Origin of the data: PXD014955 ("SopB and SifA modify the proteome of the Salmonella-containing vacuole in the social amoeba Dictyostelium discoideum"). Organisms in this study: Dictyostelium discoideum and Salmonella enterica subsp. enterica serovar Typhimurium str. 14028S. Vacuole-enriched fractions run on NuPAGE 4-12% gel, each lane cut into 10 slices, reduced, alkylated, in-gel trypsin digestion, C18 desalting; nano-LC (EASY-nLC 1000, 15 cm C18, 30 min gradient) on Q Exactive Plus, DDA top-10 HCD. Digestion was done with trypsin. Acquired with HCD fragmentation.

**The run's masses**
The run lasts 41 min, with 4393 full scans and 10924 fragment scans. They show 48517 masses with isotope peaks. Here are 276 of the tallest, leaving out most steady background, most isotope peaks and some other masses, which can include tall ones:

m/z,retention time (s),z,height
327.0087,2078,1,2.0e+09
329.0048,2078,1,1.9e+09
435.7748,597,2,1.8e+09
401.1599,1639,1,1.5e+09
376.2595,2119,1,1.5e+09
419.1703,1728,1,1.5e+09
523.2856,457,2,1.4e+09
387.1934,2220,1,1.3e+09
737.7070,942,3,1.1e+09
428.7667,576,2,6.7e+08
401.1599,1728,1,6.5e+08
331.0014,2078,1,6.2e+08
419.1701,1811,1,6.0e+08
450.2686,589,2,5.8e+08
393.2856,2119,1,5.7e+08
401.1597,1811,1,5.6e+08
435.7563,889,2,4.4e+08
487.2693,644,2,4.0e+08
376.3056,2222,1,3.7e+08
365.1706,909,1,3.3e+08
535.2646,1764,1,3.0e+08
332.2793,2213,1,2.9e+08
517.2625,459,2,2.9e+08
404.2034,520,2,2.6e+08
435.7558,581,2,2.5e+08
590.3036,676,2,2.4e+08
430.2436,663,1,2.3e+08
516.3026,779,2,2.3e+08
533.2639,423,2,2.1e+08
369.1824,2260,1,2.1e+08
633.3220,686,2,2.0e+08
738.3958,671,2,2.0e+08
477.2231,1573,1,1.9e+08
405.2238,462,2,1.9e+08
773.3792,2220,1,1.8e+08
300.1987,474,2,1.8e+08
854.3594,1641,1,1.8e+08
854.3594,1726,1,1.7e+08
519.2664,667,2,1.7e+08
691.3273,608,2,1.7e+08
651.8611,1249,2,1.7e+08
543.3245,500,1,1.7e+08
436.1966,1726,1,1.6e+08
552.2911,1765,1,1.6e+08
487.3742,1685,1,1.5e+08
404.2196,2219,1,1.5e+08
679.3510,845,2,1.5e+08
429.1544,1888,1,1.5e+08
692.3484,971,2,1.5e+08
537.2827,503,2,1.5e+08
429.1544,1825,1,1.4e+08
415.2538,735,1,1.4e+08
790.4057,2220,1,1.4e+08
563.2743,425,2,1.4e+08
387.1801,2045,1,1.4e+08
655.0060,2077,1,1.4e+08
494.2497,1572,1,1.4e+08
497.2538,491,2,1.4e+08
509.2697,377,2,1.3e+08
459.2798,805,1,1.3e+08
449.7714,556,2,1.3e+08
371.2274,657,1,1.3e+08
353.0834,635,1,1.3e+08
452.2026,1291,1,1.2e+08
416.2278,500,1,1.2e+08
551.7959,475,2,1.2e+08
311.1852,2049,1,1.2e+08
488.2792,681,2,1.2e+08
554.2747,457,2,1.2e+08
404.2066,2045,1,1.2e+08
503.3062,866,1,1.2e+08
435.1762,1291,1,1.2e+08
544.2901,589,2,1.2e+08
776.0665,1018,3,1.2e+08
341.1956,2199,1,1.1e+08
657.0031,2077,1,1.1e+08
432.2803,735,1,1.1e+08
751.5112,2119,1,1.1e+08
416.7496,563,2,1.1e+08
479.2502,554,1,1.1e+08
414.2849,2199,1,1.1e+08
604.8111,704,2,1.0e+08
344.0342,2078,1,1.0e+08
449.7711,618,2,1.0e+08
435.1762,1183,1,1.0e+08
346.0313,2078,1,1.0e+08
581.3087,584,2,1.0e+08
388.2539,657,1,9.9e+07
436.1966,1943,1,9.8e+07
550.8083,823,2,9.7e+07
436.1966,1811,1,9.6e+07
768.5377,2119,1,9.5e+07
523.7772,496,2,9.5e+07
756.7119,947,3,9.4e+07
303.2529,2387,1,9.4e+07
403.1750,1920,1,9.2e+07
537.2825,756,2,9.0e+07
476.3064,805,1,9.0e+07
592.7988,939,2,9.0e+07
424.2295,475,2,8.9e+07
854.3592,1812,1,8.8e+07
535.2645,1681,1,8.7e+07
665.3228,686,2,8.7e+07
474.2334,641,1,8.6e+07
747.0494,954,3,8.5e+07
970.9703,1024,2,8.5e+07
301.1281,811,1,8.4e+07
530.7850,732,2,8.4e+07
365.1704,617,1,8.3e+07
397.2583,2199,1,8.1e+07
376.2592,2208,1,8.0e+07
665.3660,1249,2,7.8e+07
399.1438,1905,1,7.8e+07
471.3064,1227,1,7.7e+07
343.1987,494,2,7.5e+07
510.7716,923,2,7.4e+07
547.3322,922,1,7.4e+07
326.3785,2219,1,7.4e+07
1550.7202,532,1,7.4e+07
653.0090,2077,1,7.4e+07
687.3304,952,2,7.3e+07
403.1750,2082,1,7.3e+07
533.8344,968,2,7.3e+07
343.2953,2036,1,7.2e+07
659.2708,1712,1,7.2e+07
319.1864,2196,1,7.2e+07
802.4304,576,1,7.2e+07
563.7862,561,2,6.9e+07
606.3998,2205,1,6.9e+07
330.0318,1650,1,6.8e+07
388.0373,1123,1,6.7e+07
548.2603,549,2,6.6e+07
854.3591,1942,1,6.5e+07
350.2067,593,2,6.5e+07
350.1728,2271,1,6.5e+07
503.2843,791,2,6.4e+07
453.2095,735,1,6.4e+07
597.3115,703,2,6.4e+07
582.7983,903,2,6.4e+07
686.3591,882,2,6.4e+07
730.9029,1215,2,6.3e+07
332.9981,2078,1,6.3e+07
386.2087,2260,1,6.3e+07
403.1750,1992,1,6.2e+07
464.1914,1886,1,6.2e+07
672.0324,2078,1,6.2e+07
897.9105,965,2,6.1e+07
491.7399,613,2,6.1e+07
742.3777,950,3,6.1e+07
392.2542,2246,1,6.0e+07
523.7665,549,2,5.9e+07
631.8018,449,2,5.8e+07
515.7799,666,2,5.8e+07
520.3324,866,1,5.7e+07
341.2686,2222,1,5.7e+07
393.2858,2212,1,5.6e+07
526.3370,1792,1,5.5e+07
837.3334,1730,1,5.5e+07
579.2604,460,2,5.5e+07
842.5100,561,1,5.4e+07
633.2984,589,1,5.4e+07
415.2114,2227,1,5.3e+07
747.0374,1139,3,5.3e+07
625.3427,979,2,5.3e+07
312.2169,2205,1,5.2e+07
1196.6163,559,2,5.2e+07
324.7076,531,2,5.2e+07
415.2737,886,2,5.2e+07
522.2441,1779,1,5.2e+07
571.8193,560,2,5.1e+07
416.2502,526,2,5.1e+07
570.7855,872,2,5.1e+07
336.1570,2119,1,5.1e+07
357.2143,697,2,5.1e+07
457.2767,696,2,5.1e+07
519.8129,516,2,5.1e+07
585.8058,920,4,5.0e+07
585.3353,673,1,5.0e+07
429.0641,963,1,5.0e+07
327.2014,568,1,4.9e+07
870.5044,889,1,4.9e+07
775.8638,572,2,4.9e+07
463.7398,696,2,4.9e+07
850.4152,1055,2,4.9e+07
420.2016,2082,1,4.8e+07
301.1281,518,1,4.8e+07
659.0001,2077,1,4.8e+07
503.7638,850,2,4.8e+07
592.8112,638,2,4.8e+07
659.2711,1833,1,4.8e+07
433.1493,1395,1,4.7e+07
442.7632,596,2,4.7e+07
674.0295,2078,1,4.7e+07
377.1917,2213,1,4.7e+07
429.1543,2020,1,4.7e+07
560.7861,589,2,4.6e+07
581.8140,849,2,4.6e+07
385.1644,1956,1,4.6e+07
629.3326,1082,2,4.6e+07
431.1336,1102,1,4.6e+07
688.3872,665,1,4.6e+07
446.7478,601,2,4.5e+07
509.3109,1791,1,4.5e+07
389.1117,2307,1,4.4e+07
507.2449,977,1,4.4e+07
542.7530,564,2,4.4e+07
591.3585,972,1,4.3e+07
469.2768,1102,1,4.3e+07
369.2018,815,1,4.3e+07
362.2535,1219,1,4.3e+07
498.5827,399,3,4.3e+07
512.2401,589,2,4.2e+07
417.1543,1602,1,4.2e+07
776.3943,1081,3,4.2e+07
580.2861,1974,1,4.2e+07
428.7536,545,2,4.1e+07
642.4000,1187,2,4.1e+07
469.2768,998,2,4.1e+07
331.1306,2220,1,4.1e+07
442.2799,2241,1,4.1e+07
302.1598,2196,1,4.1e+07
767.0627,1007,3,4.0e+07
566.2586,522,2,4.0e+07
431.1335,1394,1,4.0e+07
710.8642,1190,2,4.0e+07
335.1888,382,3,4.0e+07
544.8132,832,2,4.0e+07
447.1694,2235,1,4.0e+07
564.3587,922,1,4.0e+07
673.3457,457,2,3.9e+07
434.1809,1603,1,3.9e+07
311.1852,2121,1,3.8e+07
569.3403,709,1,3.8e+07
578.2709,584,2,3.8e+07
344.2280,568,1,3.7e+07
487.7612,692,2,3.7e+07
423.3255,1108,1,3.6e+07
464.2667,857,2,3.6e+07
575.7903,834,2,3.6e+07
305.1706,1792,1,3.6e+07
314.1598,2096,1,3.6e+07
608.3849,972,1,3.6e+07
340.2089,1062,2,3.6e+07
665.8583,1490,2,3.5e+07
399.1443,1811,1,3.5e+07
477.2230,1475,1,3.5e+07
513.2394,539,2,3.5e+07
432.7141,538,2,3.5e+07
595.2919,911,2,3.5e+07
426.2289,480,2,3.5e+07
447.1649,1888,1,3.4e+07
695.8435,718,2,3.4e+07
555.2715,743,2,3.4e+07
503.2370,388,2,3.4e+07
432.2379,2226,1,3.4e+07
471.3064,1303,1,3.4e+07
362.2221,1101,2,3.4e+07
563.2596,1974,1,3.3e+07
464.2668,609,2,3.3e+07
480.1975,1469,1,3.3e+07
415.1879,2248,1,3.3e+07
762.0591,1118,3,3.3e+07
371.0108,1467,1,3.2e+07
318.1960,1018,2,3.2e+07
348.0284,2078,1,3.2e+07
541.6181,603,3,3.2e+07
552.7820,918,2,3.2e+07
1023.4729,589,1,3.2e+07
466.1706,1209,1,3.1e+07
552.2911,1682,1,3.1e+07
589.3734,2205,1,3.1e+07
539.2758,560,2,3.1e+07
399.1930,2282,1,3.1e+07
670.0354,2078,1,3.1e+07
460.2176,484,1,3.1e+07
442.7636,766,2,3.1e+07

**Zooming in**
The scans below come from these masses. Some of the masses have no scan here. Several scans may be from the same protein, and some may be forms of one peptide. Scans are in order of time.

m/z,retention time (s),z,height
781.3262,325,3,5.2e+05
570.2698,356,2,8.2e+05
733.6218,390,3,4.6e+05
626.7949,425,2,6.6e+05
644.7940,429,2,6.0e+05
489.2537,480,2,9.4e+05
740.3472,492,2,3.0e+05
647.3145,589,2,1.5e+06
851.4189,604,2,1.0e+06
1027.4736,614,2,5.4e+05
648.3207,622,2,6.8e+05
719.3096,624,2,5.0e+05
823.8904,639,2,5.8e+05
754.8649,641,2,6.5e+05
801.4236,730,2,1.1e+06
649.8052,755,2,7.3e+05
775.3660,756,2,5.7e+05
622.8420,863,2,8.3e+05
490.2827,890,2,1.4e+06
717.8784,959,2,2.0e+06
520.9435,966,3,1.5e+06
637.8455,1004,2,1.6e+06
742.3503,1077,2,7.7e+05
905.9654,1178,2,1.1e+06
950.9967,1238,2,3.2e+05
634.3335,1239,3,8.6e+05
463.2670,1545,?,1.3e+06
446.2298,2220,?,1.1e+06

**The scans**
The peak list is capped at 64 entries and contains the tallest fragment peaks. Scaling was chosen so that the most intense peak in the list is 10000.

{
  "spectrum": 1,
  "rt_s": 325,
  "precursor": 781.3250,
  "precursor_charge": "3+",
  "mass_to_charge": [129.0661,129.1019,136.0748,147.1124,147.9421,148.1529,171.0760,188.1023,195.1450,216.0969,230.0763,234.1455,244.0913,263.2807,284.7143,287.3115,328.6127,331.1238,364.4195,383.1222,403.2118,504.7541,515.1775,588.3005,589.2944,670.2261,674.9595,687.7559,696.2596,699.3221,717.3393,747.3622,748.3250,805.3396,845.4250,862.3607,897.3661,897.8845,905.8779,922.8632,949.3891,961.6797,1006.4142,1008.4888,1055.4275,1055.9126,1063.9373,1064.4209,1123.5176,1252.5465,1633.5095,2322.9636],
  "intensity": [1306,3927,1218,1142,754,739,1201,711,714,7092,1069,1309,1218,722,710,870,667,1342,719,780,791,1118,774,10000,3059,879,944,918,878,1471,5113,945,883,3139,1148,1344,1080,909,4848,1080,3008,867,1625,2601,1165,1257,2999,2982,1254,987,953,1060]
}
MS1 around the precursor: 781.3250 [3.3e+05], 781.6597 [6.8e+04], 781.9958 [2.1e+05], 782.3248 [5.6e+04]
Best match: TNDNSSNNNEEDYKEPEQSK
Reliability: 99%
Runners-up: none close
Source protein: Cytochrome c oxidase assembly protein (coxA, O76740)
Peak labels:
147.1124	y1 +K
234.1455	y2 +S
588.3005	y5 +PEQ
717.3393	y6 +E
845.4250	y7 +K
1008.4888	y8 +Y
504.7541	y8++
1123.5176	y9 +D
1252.5465	y10 +E
748.3250	y12++ +NE
805.3396	y13++ +N
862.3607	y14++ +N
905.8779	y15++ +S
949.3891	y16++ +S
1006.4142	y17++ +N
1063.9373	y18++ +D
216.0969	b2 +TN
331.1238	b3 +D
129.1019	y1-H2O
699.3221	y6-H2O
897.3661	y15-NH3++
1055.4275	y18-NH3++
515.1775	b5-NH3
188.1023	a2
230.0763	ND internal
244.0913	NE internal
136.0748	immonium Y

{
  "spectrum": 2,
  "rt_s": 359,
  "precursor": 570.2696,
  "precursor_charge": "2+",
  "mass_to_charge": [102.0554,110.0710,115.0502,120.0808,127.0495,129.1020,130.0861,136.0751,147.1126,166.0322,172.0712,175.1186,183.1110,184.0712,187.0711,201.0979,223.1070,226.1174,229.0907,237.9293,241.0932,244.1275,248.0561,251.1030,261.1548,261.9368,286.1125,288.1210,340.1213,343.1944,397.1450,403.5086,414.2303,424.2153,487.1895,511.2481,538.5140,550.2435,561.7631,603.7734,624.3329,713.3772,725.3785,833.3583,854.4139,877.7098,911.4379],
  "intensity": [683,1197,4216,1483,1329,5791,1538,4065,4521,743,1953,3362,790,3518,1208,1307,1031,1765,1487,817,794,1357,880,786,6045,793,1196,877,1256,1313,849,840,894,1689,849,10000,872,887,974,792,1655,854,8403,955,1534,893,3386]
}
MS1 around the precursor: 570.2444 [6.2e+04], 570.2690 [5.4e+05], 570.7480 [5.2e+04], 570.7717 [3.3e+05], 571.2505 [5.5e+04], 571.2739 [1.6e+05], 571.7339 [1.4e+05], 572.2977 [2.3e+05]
Best match: GGGGGETISYNK
Reliability: 99%
Runners-up: none close
Source protein: Coactosin (DDB_G0295683, B0G198)
Peak labels:
147.1126	y1 +K
261.1548	y2 +N
424.2153	y3 +Y
511.2481	y4 +S
624.3329	y5 +I
725.3785	y6 +T
854.4139	y7 +E
911.4379	y8 +G
115.0502	b2 +GG
172.0712	b3 +G
229.0907	b4 +G
286.1125	b5 +G
129.1020	y1-H2O
130.0861	y1-NH3
244.1275	y2-NH3
397.1450	b6-H2O
201.0979	a4
561.7631	parent-NH3++
187.0711	GE internal
223.1070	SY-CO internal
251.1030	SY internal
102.0554	immonium E
136.0751	immonium Y

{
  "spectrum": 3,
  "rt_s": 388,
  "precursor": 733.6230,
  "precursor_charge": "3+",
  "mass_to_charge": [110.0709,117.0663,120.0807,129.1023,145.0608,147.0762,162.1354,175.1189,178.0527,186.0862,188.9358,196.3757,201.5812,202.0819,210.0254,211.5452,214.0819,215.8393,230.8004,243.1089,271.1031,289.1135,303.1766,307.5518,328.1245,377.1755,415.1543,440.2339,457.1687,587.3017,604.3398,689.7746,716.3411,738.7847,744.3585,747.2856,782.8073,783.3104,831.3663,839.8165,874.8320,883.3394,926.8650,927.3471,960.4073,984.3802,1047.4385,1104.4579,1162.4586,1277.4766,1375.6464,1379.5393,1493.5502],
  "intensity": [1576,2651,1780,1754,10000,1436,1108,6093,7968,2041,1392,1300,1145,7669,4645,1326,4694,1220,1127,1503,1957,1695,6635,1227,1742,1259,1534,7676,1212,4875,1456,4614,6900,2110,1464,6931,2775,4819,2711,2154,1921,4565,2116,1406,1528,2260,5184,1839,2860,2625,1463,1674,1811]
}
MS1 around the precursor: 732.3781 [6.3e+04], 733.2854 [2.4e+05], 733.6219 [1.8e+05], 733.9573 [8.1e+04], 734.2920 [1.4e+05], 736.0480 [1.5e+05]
Best match: SGSGGSSNADTDDSEDEFHQR at M+1
Reliability: 99%
Runners-up: none close
Source protein: Coactosin (DDB_G0295683, B0G198)
Peak labels:
175.1189	y1 +R
303.1766	y2 +Q
440.2339	y3 +H
587.3017	y4 +F
716.3411	y5 +E
831.3663	y6 +D
960.4073	y7 +E
1047.4385	y8 +S
1162.4586	y9 +D
1277.4766	y10 +D
689.7746	y11++ +T
1493.5502	y12 +D
747.2856	y12++
782.8073	y13++ +A
839.8165	y14++ +N
883.3394	y15++ +S
926.8650	y16++ +S
145.0608	b2 +SG
289.1135	b4 +SG
738.7847	y12-NH3++
874.8320	y15-NH3++
214.0819	b3-H2O
271.1031	b4-H2O
328.1245	b5-H2O
415.1543	b6-H2O
117.0663	a2
186.0862	NA internal
202.0819	SN internal
110.0709	immonium H
120.0807	immonium F
783.3104	y13++ iso1

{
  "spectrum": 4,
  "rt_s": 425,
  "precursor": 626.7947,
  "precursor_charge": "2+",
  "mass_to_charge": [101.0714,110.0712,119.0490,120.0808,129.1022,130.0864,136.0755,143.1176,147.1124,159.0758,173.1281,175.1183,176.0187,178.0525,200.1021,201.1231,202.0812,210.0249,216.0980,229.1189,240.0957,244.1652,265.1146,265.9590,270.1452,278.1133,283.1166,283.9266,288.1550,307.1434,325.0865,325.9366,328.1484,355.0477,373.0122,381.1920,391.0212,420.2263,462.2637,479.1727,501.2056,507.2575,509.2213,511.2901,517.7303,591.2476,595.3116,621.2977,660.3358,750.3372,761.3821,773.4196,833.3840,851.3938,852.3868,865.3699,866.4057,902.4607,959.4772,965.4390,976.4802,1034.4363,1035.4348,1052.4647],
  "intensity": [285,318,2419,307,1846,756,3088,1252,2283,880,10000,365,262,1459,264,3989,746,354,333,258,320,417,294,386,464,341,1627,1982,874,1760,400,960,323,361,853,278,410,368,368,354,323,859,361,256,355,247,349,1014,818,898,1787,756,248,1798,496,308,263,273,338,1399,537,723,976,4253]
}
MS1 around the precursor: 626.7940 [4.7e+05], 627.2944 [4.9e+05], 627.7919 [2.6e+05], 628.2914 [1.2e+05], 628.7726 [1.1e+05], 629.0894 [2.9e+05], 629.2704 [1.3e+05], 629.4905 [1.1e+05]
Best match: SLSNTENSLC(+57.02)K
Reliability: 99%
Runners-up: none close
Source protein: Probable serine/threonine-protein kinase pats1 (pats1, Q55E58)
Peak labels:
147.1124	y1 +K
307.1434	y2 +C(+57.02)
420.2263	y3 +L
507.2575	y4 +S
621.2977	y5 +N
750.3372	y6 +E
851.3938	y7 +T
965.4390	y8 +N
1052.4647	y9 +S
201.1231	b2 +SL
288.1550	b3 +S
129.1022	y1-H2O
130.0864	y1-NH3
833.3840	y7-H2O
1035.4348	y9-NH3
517.7303	y9-H2O++
270.1452	b3-H2O
173.1281	a2
202.0812	SN internal
216.0980	NT internal

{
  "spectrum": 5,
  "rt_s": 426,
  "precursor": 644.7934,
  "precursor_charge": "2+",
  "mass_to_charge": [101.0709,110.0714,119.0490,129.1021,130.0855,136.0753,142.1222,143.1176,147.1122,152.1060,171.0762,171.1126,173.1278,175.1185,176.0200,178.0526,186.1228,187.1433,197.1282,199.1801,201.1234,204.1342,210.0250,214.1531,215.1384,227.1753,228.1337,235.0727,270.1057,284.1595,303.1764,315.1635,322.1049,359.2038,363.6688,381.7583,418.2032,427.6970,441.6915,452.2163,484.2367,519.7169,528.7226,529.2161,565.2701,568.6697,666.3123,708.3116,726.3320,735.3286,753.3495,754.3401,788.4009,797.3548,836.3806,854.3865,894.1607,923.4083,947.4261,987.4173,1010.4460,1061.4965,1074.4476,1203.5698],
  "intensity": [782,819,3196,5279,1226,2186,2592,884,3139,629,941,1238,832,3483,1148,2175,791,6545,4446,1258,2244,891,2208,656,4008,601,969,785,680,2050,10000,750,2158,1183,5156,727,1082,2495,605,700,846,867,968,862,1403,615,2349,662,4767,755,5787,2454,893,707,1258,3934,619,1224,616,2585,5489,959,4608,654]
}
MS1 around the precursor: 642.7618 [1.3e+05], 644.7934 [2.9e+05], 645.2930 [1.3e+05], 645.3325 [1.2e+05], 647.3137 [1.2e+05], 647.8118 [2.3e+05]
Best match: LTSSM(+15.99)STFDQR
Reliability: 99%
Runners-up: none close
Source protein: Coactosin (DDB_G0295683, B0G198)
Peak labels:
175.1185	y1 +R
303.1764	y2 +Q
418.2032	y3 +D
565.2701	y4 +F
666.3123	y5 +T
753.3495	y6 +S
987.4173	y8 +SM(+15.99)
1074.4476	y9 +S
215.1384	b2 +LT
836.3806	y7-CH4SO
441.6915	y7-H2O++
1010.4460	y9-CH4SO
528.7226	y9-H2O++
529.2161	y9-NH3++
197.1282	b2-H2O
284.1595	b3-H2O
187.1433	a2
322.1049	SSM(+15.99) internal
101.0709	immonium Q

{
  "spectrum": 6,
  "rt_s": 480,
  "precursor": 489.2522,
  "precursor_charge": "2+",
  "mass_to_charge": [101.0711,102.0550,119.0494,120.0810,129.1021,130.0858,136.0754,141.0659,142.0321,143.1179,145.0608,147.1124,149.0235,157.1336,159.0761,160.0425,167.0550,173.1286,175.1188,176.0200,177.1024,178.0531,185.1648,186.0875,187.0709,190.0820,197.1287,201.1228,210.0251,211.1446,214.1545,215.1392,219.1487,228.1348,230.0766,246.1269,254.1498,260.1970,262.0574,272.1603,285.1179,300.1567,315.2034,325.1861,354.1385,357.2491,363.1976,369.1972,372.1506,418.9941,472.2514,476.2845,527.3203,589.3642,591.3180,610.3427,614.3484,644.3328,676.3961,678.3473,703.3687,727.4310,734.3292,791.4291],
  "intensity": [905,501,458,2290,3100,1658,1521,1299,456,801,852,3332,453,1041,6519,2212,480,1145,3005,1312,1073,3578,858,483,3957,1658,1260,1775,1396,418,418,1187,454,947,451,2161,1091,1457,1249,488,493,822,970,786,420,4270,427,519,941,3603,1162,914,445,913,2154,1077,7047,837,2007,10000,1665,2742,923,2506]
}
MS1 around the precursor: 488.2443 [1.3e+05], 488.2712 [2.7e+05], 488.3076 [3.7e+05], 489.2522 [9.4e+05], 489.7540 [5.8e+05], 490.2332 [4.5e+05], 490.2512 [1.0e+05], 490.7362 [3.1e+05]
Best match: DAISSM(+15.99)PLK
Reliability: 90%
Runners-up: none close
Source protein: ABC transporter C family member 2 (abcC2, Q54VJ0)
Peak labels:
147.1124	y1 +K
260.1970	y2 +L
357.2491	y3 +P
591.3180	y5 +SM(+15.99)
678.3473	y6 +S
791.4291	y7 +I
187.0709	b2 +DA
300.1567	b3 +I
129.1021	y1-H2O
130.0858	y1-NH3
527.3203	y5-CH4SO
614.3484	y6-CH4SO
727.4310	y7-CH4SO
159.0761	a2
272.1603	a3

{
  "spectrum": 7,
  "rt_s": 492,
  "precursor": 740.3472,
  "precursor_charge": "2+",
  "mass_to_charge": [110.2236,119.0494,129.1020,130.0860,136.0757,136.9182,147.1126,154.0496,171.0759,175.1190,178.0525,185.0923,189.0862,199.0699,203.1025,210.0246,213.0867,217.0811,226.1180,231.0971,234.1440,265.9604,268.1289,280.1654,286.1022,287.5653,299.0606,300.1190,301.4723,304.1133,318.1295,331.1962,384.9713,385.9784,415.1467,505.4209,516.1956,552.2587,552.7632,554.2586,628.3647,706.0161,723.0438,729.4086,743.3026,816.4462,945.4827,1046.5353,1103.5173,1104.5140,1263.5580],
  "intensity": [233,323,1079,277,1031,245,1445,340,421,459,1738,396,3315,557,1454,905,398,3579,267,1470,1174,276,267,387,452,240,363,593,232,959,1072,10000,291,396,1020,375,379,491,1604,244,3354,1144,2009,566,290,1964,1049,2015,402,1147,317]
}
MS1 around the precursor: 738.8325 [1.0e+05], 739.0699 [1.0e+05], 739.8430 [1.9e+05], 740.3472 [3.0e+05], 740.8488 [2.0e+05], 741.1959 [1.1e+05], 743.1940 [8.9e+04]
Best match: SESETESTPSIPSK at M+1
Reliability: 99%
Runners-up: none close
Source protein: Coactosin (DDB_G0295683, B0G198)
Peak labels:
147.1126	y1 +K
234.1440	y2 +S
331.1962	y3 +P
628.3647	y6 +PSI
729.4086	y7 +T
816.4462	y8 +S
945.4827	y9 +E
1046.5353	y10 +T
217.0811	b2 +SE
304.1133	b3 +S
129.1020	y1-H2O
130.0860	y1-NH3
199.0699	b2-H2O
286.1022	b3-H2O
415.1467	b4-H2O
516.1956	b5-H2O
189.0862	a2
185.0923	PS internal
203.1025	ET-CO internal
213.0867	ET-H2O internal
231.0971	ET internal
300.1190	SET-H2O internal
318.1295	SET internal

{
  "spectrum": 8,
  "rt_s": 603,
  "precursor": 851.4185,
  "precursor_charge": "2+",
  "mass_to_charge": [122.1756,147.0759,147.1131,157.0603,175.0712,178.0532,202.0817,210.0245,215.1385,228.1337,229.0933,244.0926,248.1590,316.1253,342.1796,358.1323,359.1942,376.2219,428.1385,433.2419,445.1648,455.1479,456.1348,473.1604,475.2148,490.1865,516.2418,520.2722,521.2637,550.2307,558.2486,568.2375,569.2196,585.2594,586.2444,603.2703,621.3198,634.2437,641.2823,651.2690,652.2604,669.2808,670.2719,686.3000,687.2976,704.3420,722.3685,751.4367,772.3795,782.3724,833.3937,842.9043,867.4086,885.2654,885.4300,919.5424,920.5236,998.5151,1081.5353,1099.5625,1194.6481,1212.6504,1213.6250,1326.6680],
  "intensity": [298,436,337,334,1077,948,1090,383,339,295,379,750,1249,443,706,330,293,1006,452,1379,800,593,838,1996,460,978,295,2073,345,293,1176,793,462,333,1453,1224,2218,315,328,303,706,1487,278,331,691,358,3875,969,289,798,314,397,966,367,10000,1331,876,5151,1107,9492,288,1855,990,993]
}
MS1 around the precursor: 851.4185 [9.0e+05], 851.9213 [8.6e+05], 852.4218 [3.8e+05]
Best match: SSSNNLTIYTTSGQTK
Reliability: 99%
Runners-up: none close
Source protein: Aquaporin-B (aqpB, Q54WT8)
Peak labels:
147.1131	y1 +K
248.1590	y2 +T
376.2219	y3 +Q
433.2419	y4 +G
520.2722	y5 +S
621.3198	y6 +T
722.3685	y7 +T
885.4300	y8 +Y
998.5151	y9 +I
1099.5625	y10 +T
1212.6504	y11 +L
1326.6680	y12 +N
175.0712	b2 +SS
490.1865	b5 +SNN
603.2703	b6 +L
359.1942	y3-NH3
867.4086	y8-H2O
1194.6481	y11-H2O
157.0603	b2-H2O
244.0926	b3-H2O
358.1323	b4-H2O
473.1604	b5-NH3
585.2594	b6-H2O
586.2444	b6-NH3
686.3000	b7-H2O
687.2976	b7-NH3
147.0759	a2
842.9043	parent-NH3++
202.0817	SN internal
215.1385	LT internal
228.1337	NL internal
229.0933	NN internal
316.1253	SNN internal
342.1796	NNL internal

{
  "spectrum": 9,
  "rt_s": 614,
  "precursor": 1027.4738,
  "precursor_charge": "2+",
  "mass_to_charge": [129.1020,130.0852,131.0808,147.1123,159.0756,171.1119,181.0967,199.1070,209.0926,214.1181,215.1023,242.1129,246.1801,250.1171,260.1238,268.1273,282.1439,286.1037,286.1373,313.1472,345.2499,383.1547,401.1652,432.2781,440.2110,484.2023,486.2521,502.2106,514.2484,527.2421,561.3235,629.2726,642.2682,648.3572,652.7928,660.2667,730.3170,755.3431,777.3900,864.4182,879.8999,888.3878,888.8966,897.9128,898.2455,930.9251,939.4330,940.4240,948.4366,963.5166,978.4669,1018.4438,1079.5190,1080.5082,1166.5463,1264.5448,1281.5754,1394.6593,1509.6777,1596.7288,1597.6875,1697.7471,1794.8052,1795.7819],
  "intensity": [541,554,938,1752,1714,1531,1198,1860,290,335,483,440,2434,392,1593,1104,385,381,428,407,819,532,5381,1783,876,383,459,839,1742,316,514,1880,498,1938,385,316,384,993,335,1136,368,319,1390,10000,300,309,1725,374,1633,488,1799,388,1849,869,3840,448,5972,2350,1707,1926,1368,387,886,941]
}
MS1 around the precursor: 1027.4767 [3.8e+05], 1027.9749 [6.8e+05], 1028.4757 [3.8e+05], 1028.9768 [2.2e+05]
Best match: SATPTSDIDSTNSESESVVK
Reliability: 99%
Runners-up: none close
Source protein: Coactosin (DDB_G0295683, B0G198)
Peak labels:
147.1123	y1 +K
246.1801	y2 +V
345.2499	y3 +V
432.2781	y4 +S
561.3235	y5 +E
648.3572	y6 +S
777.3900	y7 +E
864.4182	y8 +S
978.4669	y9 +N
1079.5190	y10 +T
1166.5463	y11 +S
1281.5754	y12 +D
1394.6593	y13 +I
1509.6777	y14 +D
755.3431	y14++
1596.7288	y15 +S
1697.7471	y16 +T
1794.8052	y17 +P
897.9128	y17++
948.4366	y18++ +T
159.0756	b2 +SA
260.1238	b3 +T
888.3878	b9
129.1020	y1-H2O
130.0852	y1-NH3
1264.5448	y12-NH3
888.8966	y17-H2O++
939.4330	y18-H2O++
242.1129	b3-H2O
440.2110	b5-H2O
527.2421	b6-H2O
642.2682	b7-H2O
131.0808	a2
171.1119	TP-CO internal
181.0967	TP-H2O internal
199.1070	TP internal
268.1273	PTS-H2O internal
286.1373	PTS internal
401.1652	PTSD internal
514.2484	PTSDI internal
629.2726	PTSDID internal

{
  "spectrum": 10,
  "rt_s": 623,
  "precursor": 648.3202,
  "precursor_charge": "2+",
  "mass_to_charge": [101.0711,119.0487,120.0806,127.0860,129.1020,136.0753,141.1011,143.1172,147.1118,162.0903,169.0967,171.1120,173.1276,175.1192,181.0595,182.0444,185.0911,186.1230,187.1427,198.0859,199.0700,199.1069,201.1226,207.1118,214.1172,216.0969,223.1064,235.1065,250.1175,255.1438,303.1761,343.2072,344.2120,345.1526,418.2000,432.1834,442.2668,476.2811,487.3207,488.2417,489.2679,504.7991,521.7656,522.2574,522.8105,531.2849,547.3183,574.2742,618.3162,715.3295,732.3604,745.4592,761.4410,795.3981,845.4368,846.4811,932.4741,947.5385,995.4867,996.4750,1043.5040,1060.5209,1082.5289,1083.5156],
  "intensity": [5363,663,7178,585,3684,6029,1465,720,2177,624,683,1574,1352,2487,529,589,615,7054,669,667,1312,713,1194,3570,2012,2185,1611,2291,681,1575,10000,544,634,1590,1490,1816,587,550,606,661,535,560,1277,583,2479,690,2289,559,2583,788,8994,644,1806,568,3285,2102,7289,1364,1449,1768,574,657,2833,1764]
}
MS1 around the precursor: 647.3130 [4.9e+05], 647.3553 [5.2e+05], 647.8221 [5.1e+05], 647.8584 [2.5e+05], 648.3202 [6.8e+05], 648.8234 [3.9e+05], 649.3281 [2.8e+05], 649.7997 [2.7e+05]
Best match: FSQSINSLDQR at M+1
Reliability: 90%
Runners-up: none close
Source protein: Coactosin (DDB_G0295683, B0G198)
Peak labels:
175.1192	y1 +R
303.1761	y2 +Q
418.2000	y3 +D
531.2849	y4 +L
618.3162	y5 +S
732.3604	y6 +N
845.4368	y7 +I
932.4741	y8 +S
1060.5209	y9 +Q
235.1065	b2 +FS
715.3295	y6-NH3
1043.5040	y9-NH3
521.7656	y9-H2O++
522.2574	y9-NH3++
345.1526	b3-H2O
432.1834	b4-H2O
207.1118	a2
173.1276	SI-CO internal
198.0859	SQ-H2O internal
201.1226	SI internal
216.0969	SQ internal
101.0711	immonium Q
120.0806	immonium F

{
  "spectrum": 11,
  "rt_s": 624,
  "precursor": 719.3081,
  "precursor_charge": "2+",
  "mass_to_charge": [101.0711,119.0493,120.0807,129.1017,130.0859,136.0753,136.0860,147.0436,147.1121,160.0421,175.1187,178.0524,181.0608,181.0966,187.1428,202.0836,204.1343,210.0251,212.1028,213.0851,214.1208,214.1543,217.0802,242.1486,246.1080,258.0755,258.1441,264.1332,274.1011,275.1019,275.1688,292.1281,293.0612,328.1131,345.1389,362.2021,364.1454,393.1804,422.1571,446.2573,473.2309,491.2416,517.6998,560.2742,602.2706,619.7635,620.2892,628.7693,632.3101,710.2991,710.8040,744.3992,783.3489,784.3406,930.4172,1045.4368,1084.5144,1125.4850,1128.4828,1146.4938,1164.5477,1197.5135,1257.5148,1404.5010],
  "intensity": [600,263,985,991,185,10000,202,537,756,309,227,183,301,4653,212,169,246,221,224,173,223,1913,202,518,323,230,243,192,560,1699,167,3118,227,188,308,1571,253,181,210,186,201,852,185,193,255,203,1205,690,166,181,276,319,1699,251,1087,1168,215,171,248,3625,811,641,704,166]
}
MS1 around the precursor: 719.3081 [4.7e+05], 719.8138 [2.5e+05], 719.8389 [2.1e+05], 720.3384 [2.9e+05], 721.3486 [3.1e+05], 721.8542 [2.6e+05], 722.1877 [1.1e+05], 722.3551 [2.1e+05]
Best match: YQTDFYEESQK
Reliability: 90%
Runners-up: none close
Source protein: ABC transporter C family member 2 (abcC2, Q54VJ0)
Peak labels:
147.1121	y1 +K
275.1688	y2 +Q
362.2021	y3 +S
491.2416	y4 +E
620.2892	y5 +E
783.3489	y6 +Y
930.4172	y7 +F
1045.4368	y8 +D
1146.4938	y9 +T
292.1281	b2 +YQ
393.1804	b3 +T
129.1017	y1-H2O
130.0859	y1-NH3
258.1441	y2-NH3
473.2309	y4-H2O
602.2706	y5-H2O
1128.4828	y9-H2O
1257.5148	y10-NH3
628.7693	y10-H2O++
275.1019	b2-NH3
264.1332	a2
710.2991	parent-H2O++
710.8040	parent-NH3++
217.0802	TD internal
345.1389	QTD internal
422.1571	YEE internal
101.0711	immonium Q
120.0807	immonium F
136.0753	immonium Y

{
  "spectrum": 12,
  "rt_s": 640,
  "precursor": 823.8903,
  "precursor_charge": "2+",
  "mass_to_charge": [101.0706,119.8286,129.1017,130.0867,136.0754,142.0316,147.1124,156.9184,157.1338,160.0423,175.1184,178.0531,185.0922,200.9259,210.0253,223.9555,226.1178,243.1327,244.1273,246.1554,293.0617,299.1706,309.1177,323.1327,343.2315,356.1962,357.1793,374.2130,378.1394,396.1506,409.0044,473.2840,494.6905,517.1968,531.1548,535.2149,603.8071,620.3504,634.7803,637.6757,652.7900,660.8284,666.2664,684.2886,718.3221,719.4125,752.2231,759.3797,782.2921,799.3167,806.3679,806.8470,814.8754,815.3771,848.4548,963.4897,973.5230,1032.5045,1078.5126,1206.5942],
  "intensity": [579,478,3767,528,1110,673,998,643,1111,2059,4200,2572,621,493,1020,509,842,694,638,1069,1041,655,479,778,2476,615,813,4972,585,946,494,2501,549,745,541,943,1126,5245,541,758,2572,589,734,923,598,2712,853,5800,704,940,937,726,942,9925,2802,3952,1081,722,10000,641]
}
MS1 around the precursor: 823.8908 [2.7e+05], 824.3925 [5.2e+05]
Best match: (-17.03)-QTNNKDDEVFVQAR
Reliability: 99%
Runners-up: none close
Source protein: Coactosin (DDB_G0295683, B0G198)
Peak labels:
175.1184	y1 +R
246.1554	y2 +A
374.2130	y3 +Q
473.2840	y4 +V
620.3504	y5 +F
719.4125	y6 +V
848.4548	y7 +E
963.4897	y8 +D
1078.5126	y9 +D
1206.5942	y10 +K
603.8071	y10++
660.8284	y11++ +N
684.2886	b6
799.3167	b7 +D
759.3797	y13-H2O++
309.1177	b3-H2O
782.2921	b7-NH3
185.0922	a2
814.8754	parent-H2O++
815.3771	parent-NH3++
244.1273	KD internal
299.1706	VQA internal
101.0706	immonium Q

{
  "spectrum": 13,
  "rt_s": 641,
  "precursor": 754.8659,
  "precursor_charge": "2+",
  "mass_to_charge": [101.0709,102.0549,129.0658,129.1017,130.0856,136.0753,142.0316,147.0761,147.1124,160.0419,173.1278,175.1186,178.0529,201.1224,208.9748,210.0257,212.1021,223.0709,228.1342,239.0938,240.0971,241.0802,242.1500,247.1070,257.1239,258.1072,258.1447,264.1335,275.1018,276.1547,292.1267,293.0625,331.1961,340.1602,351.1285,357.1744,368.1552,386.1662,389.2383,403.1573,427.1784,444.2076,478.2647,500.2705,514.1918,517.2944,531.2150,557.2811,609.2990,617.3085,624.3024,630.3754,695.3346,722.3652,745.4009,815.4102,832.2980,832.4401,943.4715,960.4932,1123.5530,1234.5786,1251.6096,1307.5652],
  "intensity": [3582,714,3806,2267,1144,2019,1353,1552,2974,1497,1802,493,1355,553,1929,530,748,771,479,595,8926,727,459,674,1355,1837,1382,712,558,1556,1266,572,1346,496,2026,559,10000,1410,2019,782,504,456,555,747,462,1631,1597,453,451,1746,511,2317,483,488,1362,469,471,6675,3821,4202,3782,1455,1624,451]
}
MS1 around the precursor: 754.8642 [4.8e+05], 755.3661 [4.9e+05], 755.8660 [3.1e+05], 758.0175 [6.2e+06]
Best match: EQQYQSDLQLEK
Reliability: 99%
Runners-up: none close
Source protein: Coactosin (DDB_G0295683, B0G198)
Peak labels:
147.1124	y1 +K
276.1547	y2 +E
389.2383	y3 +L
517.2944	y4 +Q
630.3754	y5 +L
745.4009	y6 +D
832.4401	y7 +S
960.4932	y8 +Q
1123.5530	y9 +Y
1251.6096	y10 +Q
258.1072	b2 +EQ
386.1662	b3 +Q
129.1017	y1-H2O
130.0856	y1-NH3
258.1447	y2-H2O
500.2705	y4-NH3
815.4102	y7-NH3
943.4715	y8-NH3
1234.5786	y10-NH3
617.3085	y10-H2O++
240.0971	b2-H2O
241.0802	b2-NH3
368.1552	b3-H2O
531.2150	b4-H2O
102.0549	a1
242.1500	LQ internal
257.1239	QQ internal
264.1335	QY-CO internal
292.1267	QY internal
357.1744	DLQ internal
444.2076	QSDL internal
101.0709	immonium Q
136.0753	immonium Y

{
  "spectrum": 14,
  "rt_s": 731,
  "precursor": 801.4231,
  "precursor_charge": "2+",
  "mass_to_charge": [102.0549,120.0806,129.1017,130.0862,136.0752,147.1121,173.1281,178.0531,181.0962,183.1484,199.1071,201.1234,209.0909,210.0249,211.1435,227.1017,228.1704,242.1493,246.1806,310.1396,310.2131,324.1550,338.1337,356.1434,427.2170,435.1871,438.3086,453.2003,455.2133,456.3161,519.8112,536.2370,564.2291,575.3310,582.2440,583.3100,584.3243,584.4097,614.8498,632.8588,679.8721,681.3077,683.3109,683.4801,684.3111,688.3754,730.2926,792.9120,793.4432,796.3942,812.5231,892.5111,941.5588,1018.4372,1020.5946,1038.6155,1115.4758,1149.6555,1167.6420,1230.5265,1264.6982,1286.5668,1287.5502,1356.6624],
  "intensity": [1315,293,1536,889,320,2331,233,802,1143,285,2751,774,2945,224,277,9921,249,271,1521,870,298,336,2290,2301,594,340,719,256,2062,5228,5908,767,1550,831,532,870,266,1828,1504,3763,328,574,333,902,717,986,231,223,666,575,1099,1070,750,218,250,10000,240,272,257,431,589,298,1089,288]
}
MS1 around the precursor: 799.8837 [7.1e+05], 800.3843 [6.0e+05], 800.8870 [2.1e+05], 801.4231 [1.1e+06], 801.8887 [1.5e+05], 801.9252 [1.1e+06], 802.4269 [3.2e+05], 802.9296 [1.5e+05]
Best match: (-17.03)-QPEPEPEEVKPIVK
Reliability: 99%
Runners-up: none close
Source protein: Coactosin (DDB_G0295683, B0G198)
Peak labels:
147.1121	y1 +K
246.1806	y2 +V
456.3161	y4 +PI
584.4097	y5 +K
683.4801	y6 +V
812.5231	y7 +E
941.5588	y8 +E
1038.6155	y9 +P
519.8112	y9++
1264.6982	y11 +PE
632.8588	y11++
209.0909	b2 +(-17.03)-QP
338.1337	b3 +E
435.1871	b4 +P
564.2291	b5 +E
1018.4372	b9
1356.6624	b12 +KPI
129.1017	y1-H2O
130.0862	y1-NH3
228.1704	y2-H2O
438.3086	y4-H2O
1020.5946	y9-H2O
1149.6555	y10-H2O
575.3310	y10-H2O++
688.3754	y12-H2O++
181.0962	a2
310.1396	a3
536.2370	a5
792.9120	parent-NH3++
183.1484	PI-CO internal
199.1071	PE-CO internal
211.1435	PI internal
227.1017	PE internal
310.2131	PIV internal
324.1550	PEP internal
356.1434	EPE internal
455.2133	PEEV internal
583.3100	PEEVK internal
681.3077	PEPEEV internal
102.0549	immonium E

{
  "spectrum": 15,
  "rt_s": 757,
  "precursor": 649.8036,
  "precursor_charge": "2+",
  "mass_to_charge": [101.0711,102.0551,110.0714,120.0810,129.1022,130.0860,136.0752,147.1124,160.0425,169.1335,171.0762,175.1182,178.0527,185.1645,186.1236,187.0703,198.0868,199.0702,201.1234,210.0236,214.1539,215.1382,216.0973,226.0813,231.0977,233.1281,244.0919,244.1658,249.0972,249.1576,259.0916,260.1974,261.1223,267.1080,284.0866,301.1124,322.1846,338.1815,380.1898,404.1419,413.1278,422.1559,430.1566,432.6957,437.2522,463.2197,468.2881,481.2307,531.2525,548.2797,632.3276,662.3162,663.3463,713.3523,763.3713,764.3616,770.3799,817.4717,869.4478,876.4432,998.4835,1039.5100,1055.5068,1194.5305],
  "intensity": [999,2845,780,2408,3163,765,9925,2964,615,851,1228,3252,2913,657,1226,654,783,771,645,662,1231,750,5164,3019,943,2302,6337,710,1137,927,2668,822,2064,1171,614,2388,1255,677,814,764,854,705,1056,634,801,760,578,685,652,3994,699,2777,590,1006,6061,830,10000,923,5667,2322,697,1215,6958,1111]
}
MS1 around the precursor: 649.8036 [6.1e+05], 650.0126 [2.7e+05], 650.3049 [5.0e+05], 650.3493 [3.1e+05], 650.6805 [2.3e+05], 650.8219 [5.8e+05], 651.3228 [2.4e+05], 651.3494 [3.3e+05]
Best match: NEGEVGFEVYR
Reliability: 99%
Runners-up: none close
Source protein: ABC transporter C family member 2 (abcC2, Q54VJ0)
Peak labels:
175.1182	y1 +R
338.1815	y2 +Y
437.2522	y3 +V
713.3523	y5 +FE
770.3799	y6 +G
869.4478	y7 +V
998.4835	y8 +E
1055.5068	y9 +G
244.0919	b2 +NE
301.1124	b3 +G
430.1566	b4 +E
548.2797	y4-H2O
226.0813	b2-H2O
284.0866	b3-NH3
413.1278	b4-NH3
216.0973	a2
187.0703	EG internal
102.0551	immonium E
120.0810	immonium F
136.0752	immonium Y

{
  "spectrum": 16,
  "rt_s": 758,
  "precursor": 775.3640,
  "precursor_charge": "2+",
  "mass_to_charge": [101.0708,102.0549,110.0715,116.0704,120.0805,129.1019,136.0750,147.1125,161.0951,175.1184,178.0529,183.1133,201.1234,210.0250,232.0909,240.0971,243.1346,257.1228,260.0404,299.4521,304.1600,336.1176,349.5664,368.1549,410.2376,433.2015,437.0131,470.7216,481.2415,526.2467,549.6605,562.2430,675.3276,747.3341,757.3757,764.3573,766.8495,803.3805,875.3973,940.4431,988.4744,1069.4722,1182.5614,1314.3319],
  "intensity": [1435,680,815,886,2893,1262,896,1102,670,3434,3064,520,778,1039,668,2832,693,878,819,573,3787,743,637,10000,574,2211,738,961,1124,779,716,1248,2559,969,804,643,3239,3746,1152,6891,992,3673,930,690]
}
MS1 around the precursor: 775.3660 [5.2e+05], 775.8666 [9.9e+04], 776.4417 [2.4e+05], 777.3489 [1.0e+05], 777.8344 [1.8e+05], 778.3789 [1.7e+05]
Best match: (-17.03)-QQQLEHQLEEER
Reliability: 99%
Runners-up: none close
Source protein: Coactosin (DDB_G0295683, B0G198)
Peak labels:
175.1184	y1 +R
304.1600	y2 +E
433.2015	y3 +E
562.2430	y4 +E
675.3276	y5 +L
803.3805	y6 +Q
940.4431	y7 +H
470.7216	y7++
1069.4722	y8 +E
1182.5614	y9 +L
240.0971	b2 +(-17.03)-QQ
368.1549	b3 +Q
481.2415	b4 +L
747.3341	b6 +EH
875.3973	b7 +Q
988.4744	b8 +L
526.2467	y8-H2O++
766.8495	parent-NH3++
243.1346	LE internal
257.1228	QQ internal
101.0708	immonium Q
102.0549	immonium E
110.0715	immonium H

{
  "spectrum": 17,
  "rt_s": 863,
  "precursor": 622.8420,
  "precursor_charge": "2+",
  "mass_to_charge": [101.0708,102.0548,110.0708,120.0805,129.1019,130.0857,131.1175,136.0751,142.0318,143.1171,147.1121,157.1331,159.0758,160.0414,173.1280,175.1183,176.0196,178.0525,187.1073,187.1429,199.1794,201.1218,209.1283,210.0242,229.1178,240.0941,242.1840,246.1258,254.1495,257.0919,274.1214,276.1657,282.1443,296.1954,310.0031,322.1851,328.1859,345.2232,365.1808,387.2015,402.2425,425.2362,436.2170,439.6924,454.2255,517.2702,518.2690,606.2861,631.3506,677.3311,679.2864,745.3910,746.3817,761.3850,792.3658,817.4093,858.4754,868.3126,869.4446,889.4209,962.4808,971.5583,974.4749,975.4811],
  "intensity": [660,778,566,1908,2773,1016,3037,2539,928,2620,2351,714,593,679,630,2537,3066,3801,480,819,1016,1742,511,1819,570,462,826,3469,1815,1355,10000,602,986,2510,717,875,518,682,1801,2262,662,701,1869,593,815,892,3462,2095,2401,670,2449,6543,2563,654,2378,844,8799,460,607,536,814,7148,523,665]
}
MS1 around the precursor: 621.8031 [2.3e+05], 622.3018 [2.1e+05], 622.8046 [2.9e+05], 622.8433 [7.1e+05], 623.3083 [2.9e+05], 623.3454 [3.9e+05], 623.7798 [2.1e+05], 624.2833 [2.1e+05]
Best match: LC(+57.02)ILNLNQTR
Reliability: 99%
Runners-up: none close
Source protein: Probable serine/threonine-protein kinase pats1 (pats1, Q55E58)
Peak labels:
175.1183	y1 +R
276.1657	y2 +T
518.2690	y4 +NQ
631.3506	y5 +L
745.3910	y6 +N
858.4754	y7 +L
971.5583	y8 +I
274.1214	b2 +LC(+57.02)
387.2015	b3 +I
246.1258	a2
101.0708	immonium Q

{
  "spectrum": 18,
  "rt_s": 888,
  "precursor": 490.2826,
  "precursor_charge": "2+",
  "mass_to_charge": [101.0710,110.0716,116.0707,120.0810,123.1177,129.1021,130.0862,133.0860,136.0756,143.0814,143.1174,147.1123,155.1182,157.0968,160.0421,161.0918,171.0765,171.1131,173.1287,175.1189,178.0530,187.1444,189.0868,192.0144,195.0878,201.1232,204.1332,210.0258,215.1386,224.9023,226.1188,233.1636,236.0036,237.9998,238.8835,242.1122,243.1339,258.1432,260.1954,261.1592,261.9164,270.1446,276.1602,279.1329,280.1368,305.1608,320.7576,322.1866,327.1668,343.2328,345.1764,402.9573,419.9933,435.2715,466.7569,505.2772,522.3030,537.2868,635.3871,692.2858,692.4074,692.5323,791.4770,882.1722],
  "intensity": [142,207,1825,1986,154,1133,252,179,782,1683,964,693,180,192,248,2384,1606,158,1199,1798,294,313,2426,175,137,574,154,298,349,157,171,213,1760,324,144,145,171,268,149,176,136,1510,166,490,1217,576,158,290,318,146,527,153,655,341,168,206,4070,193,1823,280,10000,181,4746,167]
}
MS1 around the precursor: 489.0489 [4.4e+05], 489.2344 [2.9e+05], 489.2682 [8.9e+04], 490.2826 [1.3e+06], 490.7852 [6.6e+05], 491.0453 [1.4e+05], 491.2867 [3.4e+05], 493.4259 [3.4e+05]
Best match: STVGISLFR
Reliability: 99%
Runners-up: none close
Source protein: ABC transporter C family member 2 (abcC2, Q54VJ0) (or a close relative)
Peak labels:
175.1189	y1 +R
322.1866	y2 +F
435.2715	y3 +L
522.3030	y4 +S
635.3871	y5 +I
692.4074	y6 +G
791.4770	y7 +V
189.0868	b2 +ST
345.1764	b4 +VG
305.1608	y2-NH3
505.2772	y4-NH3
171.0765	b2-H2O
270.1446	b3-H2O
327.1668	b4-H2O
161.0918	a2
129.1021	VG-CO internal
143.1174	GI-CO internal
157.0968	VG internal
171.1131	GI internal
173.1287	TV-CO internal
201.1232	TV internal
233.1636	LF-CO internal
258.1432	TVG internal
261.1592	LF internal
120.0810	immonium F

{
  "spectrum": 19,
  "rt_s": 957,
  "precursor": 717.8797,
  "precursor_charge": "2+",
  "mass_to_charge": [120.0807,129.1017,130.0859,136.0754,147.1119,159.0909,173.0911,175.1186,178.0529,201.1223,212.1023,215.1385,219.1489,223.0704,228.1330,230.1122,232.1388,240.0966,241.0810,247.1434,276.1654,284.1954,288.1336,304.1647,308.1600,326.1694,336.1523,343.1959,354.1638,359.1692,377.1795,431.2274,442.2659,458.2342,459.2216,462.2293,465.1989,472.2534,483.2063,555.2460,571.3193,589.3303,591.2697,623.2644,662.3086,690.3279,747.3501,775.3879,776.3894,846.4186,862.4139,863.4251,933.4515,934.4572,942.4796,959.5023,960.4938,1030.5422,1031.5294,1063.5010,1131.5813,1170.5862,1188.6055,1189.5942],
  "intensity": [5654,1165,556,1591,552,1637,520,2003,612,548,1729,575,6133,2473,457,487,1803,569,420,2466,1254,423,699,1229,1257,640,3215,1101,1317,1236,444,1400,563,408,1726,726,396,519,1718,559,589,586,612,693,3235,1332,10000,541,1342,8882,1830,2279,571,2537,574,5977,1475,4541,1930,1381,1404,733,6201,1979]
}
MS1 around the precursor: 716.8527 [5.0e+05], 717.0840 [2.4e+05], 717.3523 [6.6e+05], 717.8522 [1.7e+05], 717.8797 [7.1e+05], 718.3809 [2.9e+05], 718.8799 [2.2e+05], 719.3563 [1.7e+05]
Best match: VFGTALVGNNWTR
Reliability: 99%
Runners-up: none close
Source protein: Aquaporin-B (aqpB, Q54WT8)
Peak labels:
175.1186	y1 +R
276.1654	y2 +T
690.3279	y5 +NNW
747.3501	y6 +G
846.4186	y7 +V
959.5023	y8 +L
1030.5422	y9 +A
1131.5813	y10 +T
1188.6055	y11 +G
247.1434	b2 +VF
304.1647	b3 +G
589.3303	b6 +TAL
942.4796	y8-NH3
1170.5862	y11-H2O
458.2342	b5-H2O
571.3193	b6-H2O
219.1489	a2
173.0911	TA internal
212.1023	GTA-H2O internal
230.1122	GTA internal
284.1954	ALV internal
288.1336	WT internal
343.1959	GTAL internal
377.1795	FGTA internal
120.0807	immonium F
159.0909	immonium W

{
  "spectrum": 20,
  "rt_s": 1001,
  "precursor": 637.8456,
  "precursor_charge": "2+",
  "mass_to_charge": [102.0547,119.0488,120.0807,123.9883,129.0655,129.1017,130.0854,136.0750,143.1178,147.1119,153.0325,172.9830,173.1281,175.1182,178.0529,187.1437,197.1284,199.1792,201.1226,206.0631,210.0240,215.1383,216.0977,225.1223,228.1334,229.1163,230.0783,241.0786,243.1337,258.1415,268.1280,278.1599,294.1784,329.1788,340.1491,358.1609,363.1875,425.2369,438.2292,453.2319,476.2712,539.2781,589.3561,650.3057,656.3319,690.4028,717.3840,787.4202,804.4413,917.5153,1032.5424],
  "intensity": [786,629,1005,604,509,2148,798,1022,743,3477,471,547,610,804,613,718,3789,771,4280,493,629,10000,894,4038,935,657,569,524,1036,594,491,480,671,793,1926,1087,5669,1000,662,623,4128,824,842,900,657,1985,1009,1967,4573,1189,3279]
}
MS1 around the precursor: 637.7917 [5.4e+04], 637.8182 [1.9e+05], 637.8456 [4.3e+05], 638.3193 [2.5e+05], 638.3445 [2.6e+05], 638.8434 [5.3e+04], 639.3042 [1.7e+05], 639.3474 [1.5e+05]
Best match: ELDINTIISEK
Reliability: 99%
Runners-up: none close
Source protein: ABC transporter C family member 2 (abcC2, Q54VJ0)
Peak labels:
147.1119	y1 +K
363.1875	y3 +SE
476.2712	y4 +I
589.3561	y5 +I
690.4028	y6 +T
804.4413	y7 +N
243.1337	b2 +EL
358.1609	b3 +D
129.1017	y1-H2O
130.0854	y1-NH3
258.1415	y2-H2O
787.4202	y7-NH3
225.1223	b2-H2O
340.1491	b3-H2O
453.2319	b4-H2O
102.0547	a1
215.1383	a2
173.1281	IS-CO internal
201.1226	IS internal
216.0977	NT internal
228.1334	IN internal
229.1163	LD internal
329.1788	INT internal

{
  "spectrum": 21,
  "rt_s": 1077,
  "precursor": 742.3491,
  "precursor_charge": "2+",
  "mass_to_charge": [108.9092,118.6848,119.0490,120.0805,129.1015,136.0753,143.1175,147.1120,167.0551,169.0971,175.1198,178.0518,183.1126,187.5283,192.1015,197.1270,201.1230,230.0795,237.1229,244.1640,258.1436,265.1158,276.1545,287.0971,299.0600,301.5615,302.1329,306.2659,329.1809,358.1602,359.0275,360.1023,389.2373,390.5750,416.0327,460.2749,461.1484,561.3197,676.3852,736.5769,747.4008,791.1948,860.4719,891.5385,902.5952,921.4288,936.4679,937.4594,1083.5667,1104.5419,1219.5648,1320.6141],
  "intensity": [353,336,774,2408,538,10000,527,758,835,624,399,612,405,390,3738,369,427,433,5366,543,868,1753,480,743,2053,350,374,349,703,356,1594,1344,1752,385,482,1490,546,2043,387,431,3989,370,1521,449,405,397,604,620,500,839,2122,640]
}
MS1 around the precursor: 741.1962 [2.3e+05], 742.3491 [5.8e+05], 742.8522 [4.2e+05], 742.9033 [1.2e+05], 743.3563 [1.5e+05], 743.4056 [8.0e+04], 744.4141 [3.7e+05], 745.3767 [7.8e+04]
Best match: YTDDEIWTALEK
Reliability: 99%
Runners-up: none close
Source protein: ABC transporter C family member 2 (abcC2, Q54VJ0)
Peak labels:
147.1120	y1 +K
276.1545	y2 +E
389.2373	y3 +L
460.2749	y4 +A
561.3197	y5 +T
747.4008	y6 +W
860.4719	y7 +I
1104.5419	y9 +DE
1219.5648	y10 +D
1320.6141	y11 +T
265.1158	b2 +YT
129.1015	y1-H2O
258.1436	y2-H2O
237.1229	a2
358.1602	DEI internal
360.1023	DDE internal
461.1484	TDDE internal
136.0753	immonium Y

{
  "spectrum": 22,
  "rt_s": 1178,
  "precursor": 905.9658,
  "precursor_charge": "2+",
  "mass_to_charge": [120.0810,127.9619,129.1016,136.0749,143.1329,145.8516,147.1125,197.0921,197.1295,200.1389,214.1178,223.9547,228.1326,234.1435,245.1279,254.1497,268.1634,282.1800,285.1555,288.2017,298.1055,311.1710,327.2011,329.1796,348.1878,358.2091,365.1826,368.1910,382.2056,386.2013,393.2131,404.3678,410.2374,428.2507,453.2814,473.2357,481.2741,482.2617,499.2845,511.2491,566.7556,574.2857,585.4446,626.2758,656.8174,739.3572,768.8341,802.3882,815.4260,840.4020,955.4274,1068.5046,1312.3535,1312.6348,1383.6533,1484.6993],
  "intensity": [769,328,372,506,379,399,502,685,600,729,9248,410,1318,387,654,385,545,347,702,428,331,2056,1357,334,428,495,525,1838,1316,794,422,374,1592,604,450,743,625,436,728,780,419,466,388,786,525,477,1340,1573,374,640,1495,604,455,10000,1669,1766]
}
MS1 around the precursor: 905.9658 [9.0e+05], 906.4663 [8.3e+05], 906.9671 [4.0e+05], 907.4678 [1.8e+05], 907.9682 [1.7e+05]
Best match: VNITAPFLDTIDYNSK
Reliability: 99%
Runners-up: none close
Source protein: ABC transporter C family member 2 (abcC2, Q54VJ0)
Peak labels:
147.1125	y1 +K
234.1435	y2 +S
348.1878	y3 +N
511.2491	y4 +Y
626.2758	y5 +D
739.3572	y6 +I
840.4020	y7 +T
955.4274	y8 +D
1068.5046	y9 +L
1312.6348	y11 +PF
656.8174	y11++
1383.6533	y12 +A
1484.6993	y13 +T
214.1178	b2 +VN
327.2011	b3 +I
428.2507	b4 +T
499.2845	b5 +A
129.1016	y1-H2O
197.0921	b2-NH3
410.2374	b4-H2O
481.2741	b5-H2O
482.2617	b5-NH3
200.1389	NI-CO internal
228.1326	NI internal
245.1279	PF internal
311.1710	NIT-H2O internal
329.1796	NIT internal
358.2091	PFL internal
473.2357	PFLD internal
574.2857	PFLDT internal
120.0810	immonium F
136.0749	immonium Y

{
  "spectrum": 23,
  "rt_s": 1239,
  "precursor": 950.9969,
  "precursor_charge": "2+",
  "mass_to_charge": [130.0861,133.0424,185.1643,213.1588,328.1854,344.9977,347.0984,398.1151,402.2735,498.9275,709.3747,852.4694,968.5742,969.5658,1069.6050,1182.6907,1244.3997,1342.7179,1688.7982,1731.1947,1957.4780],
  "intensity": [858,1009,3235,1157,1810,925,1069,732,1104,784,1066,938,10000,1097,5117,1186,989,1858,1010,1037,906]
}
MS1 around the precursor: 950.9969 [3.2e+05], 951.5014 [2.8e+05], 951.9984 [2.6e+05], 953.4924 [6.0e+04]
Best match: VIDAC(+57.02)C(+57.02)LTPDLLQLAAK
Reliability: 90%
Runners-up: none close
Source protein: ABC transporter C family member 2 (abcC2, Q54VJ0)
Peak labels:
402.2735	y4
968.5742	y9
1069.6050	y10 +T
1182.6907	y11 +L
1342.7179	y12 +C(+57.02)
213.1588	b2 +VI
328.1854	b3 +D
130.0861	y1-NH3
185.1643	a2
347.0984	DAC(+57.02) internal
133.0424	immonium C(cam)

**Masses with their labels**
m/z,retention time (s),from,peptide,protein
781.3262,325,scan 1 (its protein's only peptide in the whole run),TNDNSSNNNEEDYKEPEQSK,coxA (rests on one peptide)
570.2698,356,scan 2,GGGGGETISYNK,Coactosin (B0G198)
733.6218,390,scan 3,SGSGGSSNADTDDSEDEFHQR at M+1,Coactosin (B0G198)
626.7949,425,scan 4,SLSNTENSLC(+57.02)K,pats1
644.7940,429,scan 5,LTSSM(+15.99)STFDQR,Coactosin (B0G198)
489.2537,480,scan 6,DAISSM(+15.99)PLK,abcC2
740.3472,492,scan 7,SESETESTPSIPSK at M+1,Coactosin (B0G198)
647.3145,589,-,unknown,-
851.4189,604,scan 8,SSSNNLTIYTTSGQTK,aqpB
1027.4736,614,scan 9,SATPTSDIDSTNSESESVVK,Coactosin (B0G198)
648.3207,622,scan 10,FSQSINSLDQR at M+1,Coactosin (B0G198)
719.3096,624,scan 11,YQTDFYEESQK,abcC2
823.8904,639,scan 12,(-17.03)-QTNNKDDEVFVQAR,Coactosin (B0G198)
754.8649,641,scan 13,EQQYQSDLQLEK,Coactosin (B0G198)
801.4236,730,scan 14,(-17.03)-QPEPEPEEVKPIVK,Coactosin (B0G198)
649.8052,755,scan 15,NEGEVGFEVYR,abcC2
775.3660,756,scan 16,(-17.03)-QQQLEHQLEEER,Coactosin (B0G198)
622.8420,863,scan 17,LC(+57.02)ILNLNQTR,pats1
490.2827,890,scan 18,STVGISLFR,abcC2 (or a close relative)
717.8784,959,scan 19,VFGTALVGNNWTR,aqpB
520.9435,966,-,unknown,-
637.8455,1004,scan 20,ELDINTIISEK,abcC2
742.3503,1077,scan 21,YTDDEIWTALEK,abcC2
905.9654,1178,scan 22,VNITAPFLDTIDYNSK,abcC2
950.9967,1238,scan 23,VIDAC(+57.02)C(+57.02)LTPDLLQLAAK,abcC2
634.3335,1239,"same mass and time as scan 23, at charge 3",VIDAC(+57.02)C(+57.02)LTPDLLQLAAK,abcC2
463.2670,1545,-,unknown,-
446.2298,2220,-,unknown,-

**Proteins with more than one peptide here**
- Scans 2, 3, 5, 7, 9, 10, 12, 13, 14 and 16: 10 peptides of Coactosin (DDB_G0295683, B0G198). These scans cover residues 81-91, 125-135, 509-520, 539-550, 935-948, 1137-1148, 1175-1188, 1237-1250, 1260-1279 and 1385-1405 of its 1589 residues.
- Scans 4 and 17: 2 peptides of Probable serine/threonine-protein kinase pats1 (pats1, Q55E58). These scans cover residues 537-547 and 1542-1551 of its 3184 residues.
- Scans 6, 11, 15, 18, 20, 21, 22 and 23: 8 peptides of ABC transporter C family member 2 (abcC2, Q54VJ0). These scans cover residues 74-89, 599-615, 765-775, 793-803, 1178-1186, 1238-1249, 1254-1262 and 1372-1382 of its 1384 residues. 1 of the peptides could also come from a close relative.
- Scans 8 and 19: 2 peptides of Aquaporin-B (aqpB, Q54WT8). These scans cover residues 208-223 and 255-267 of its 294 residues.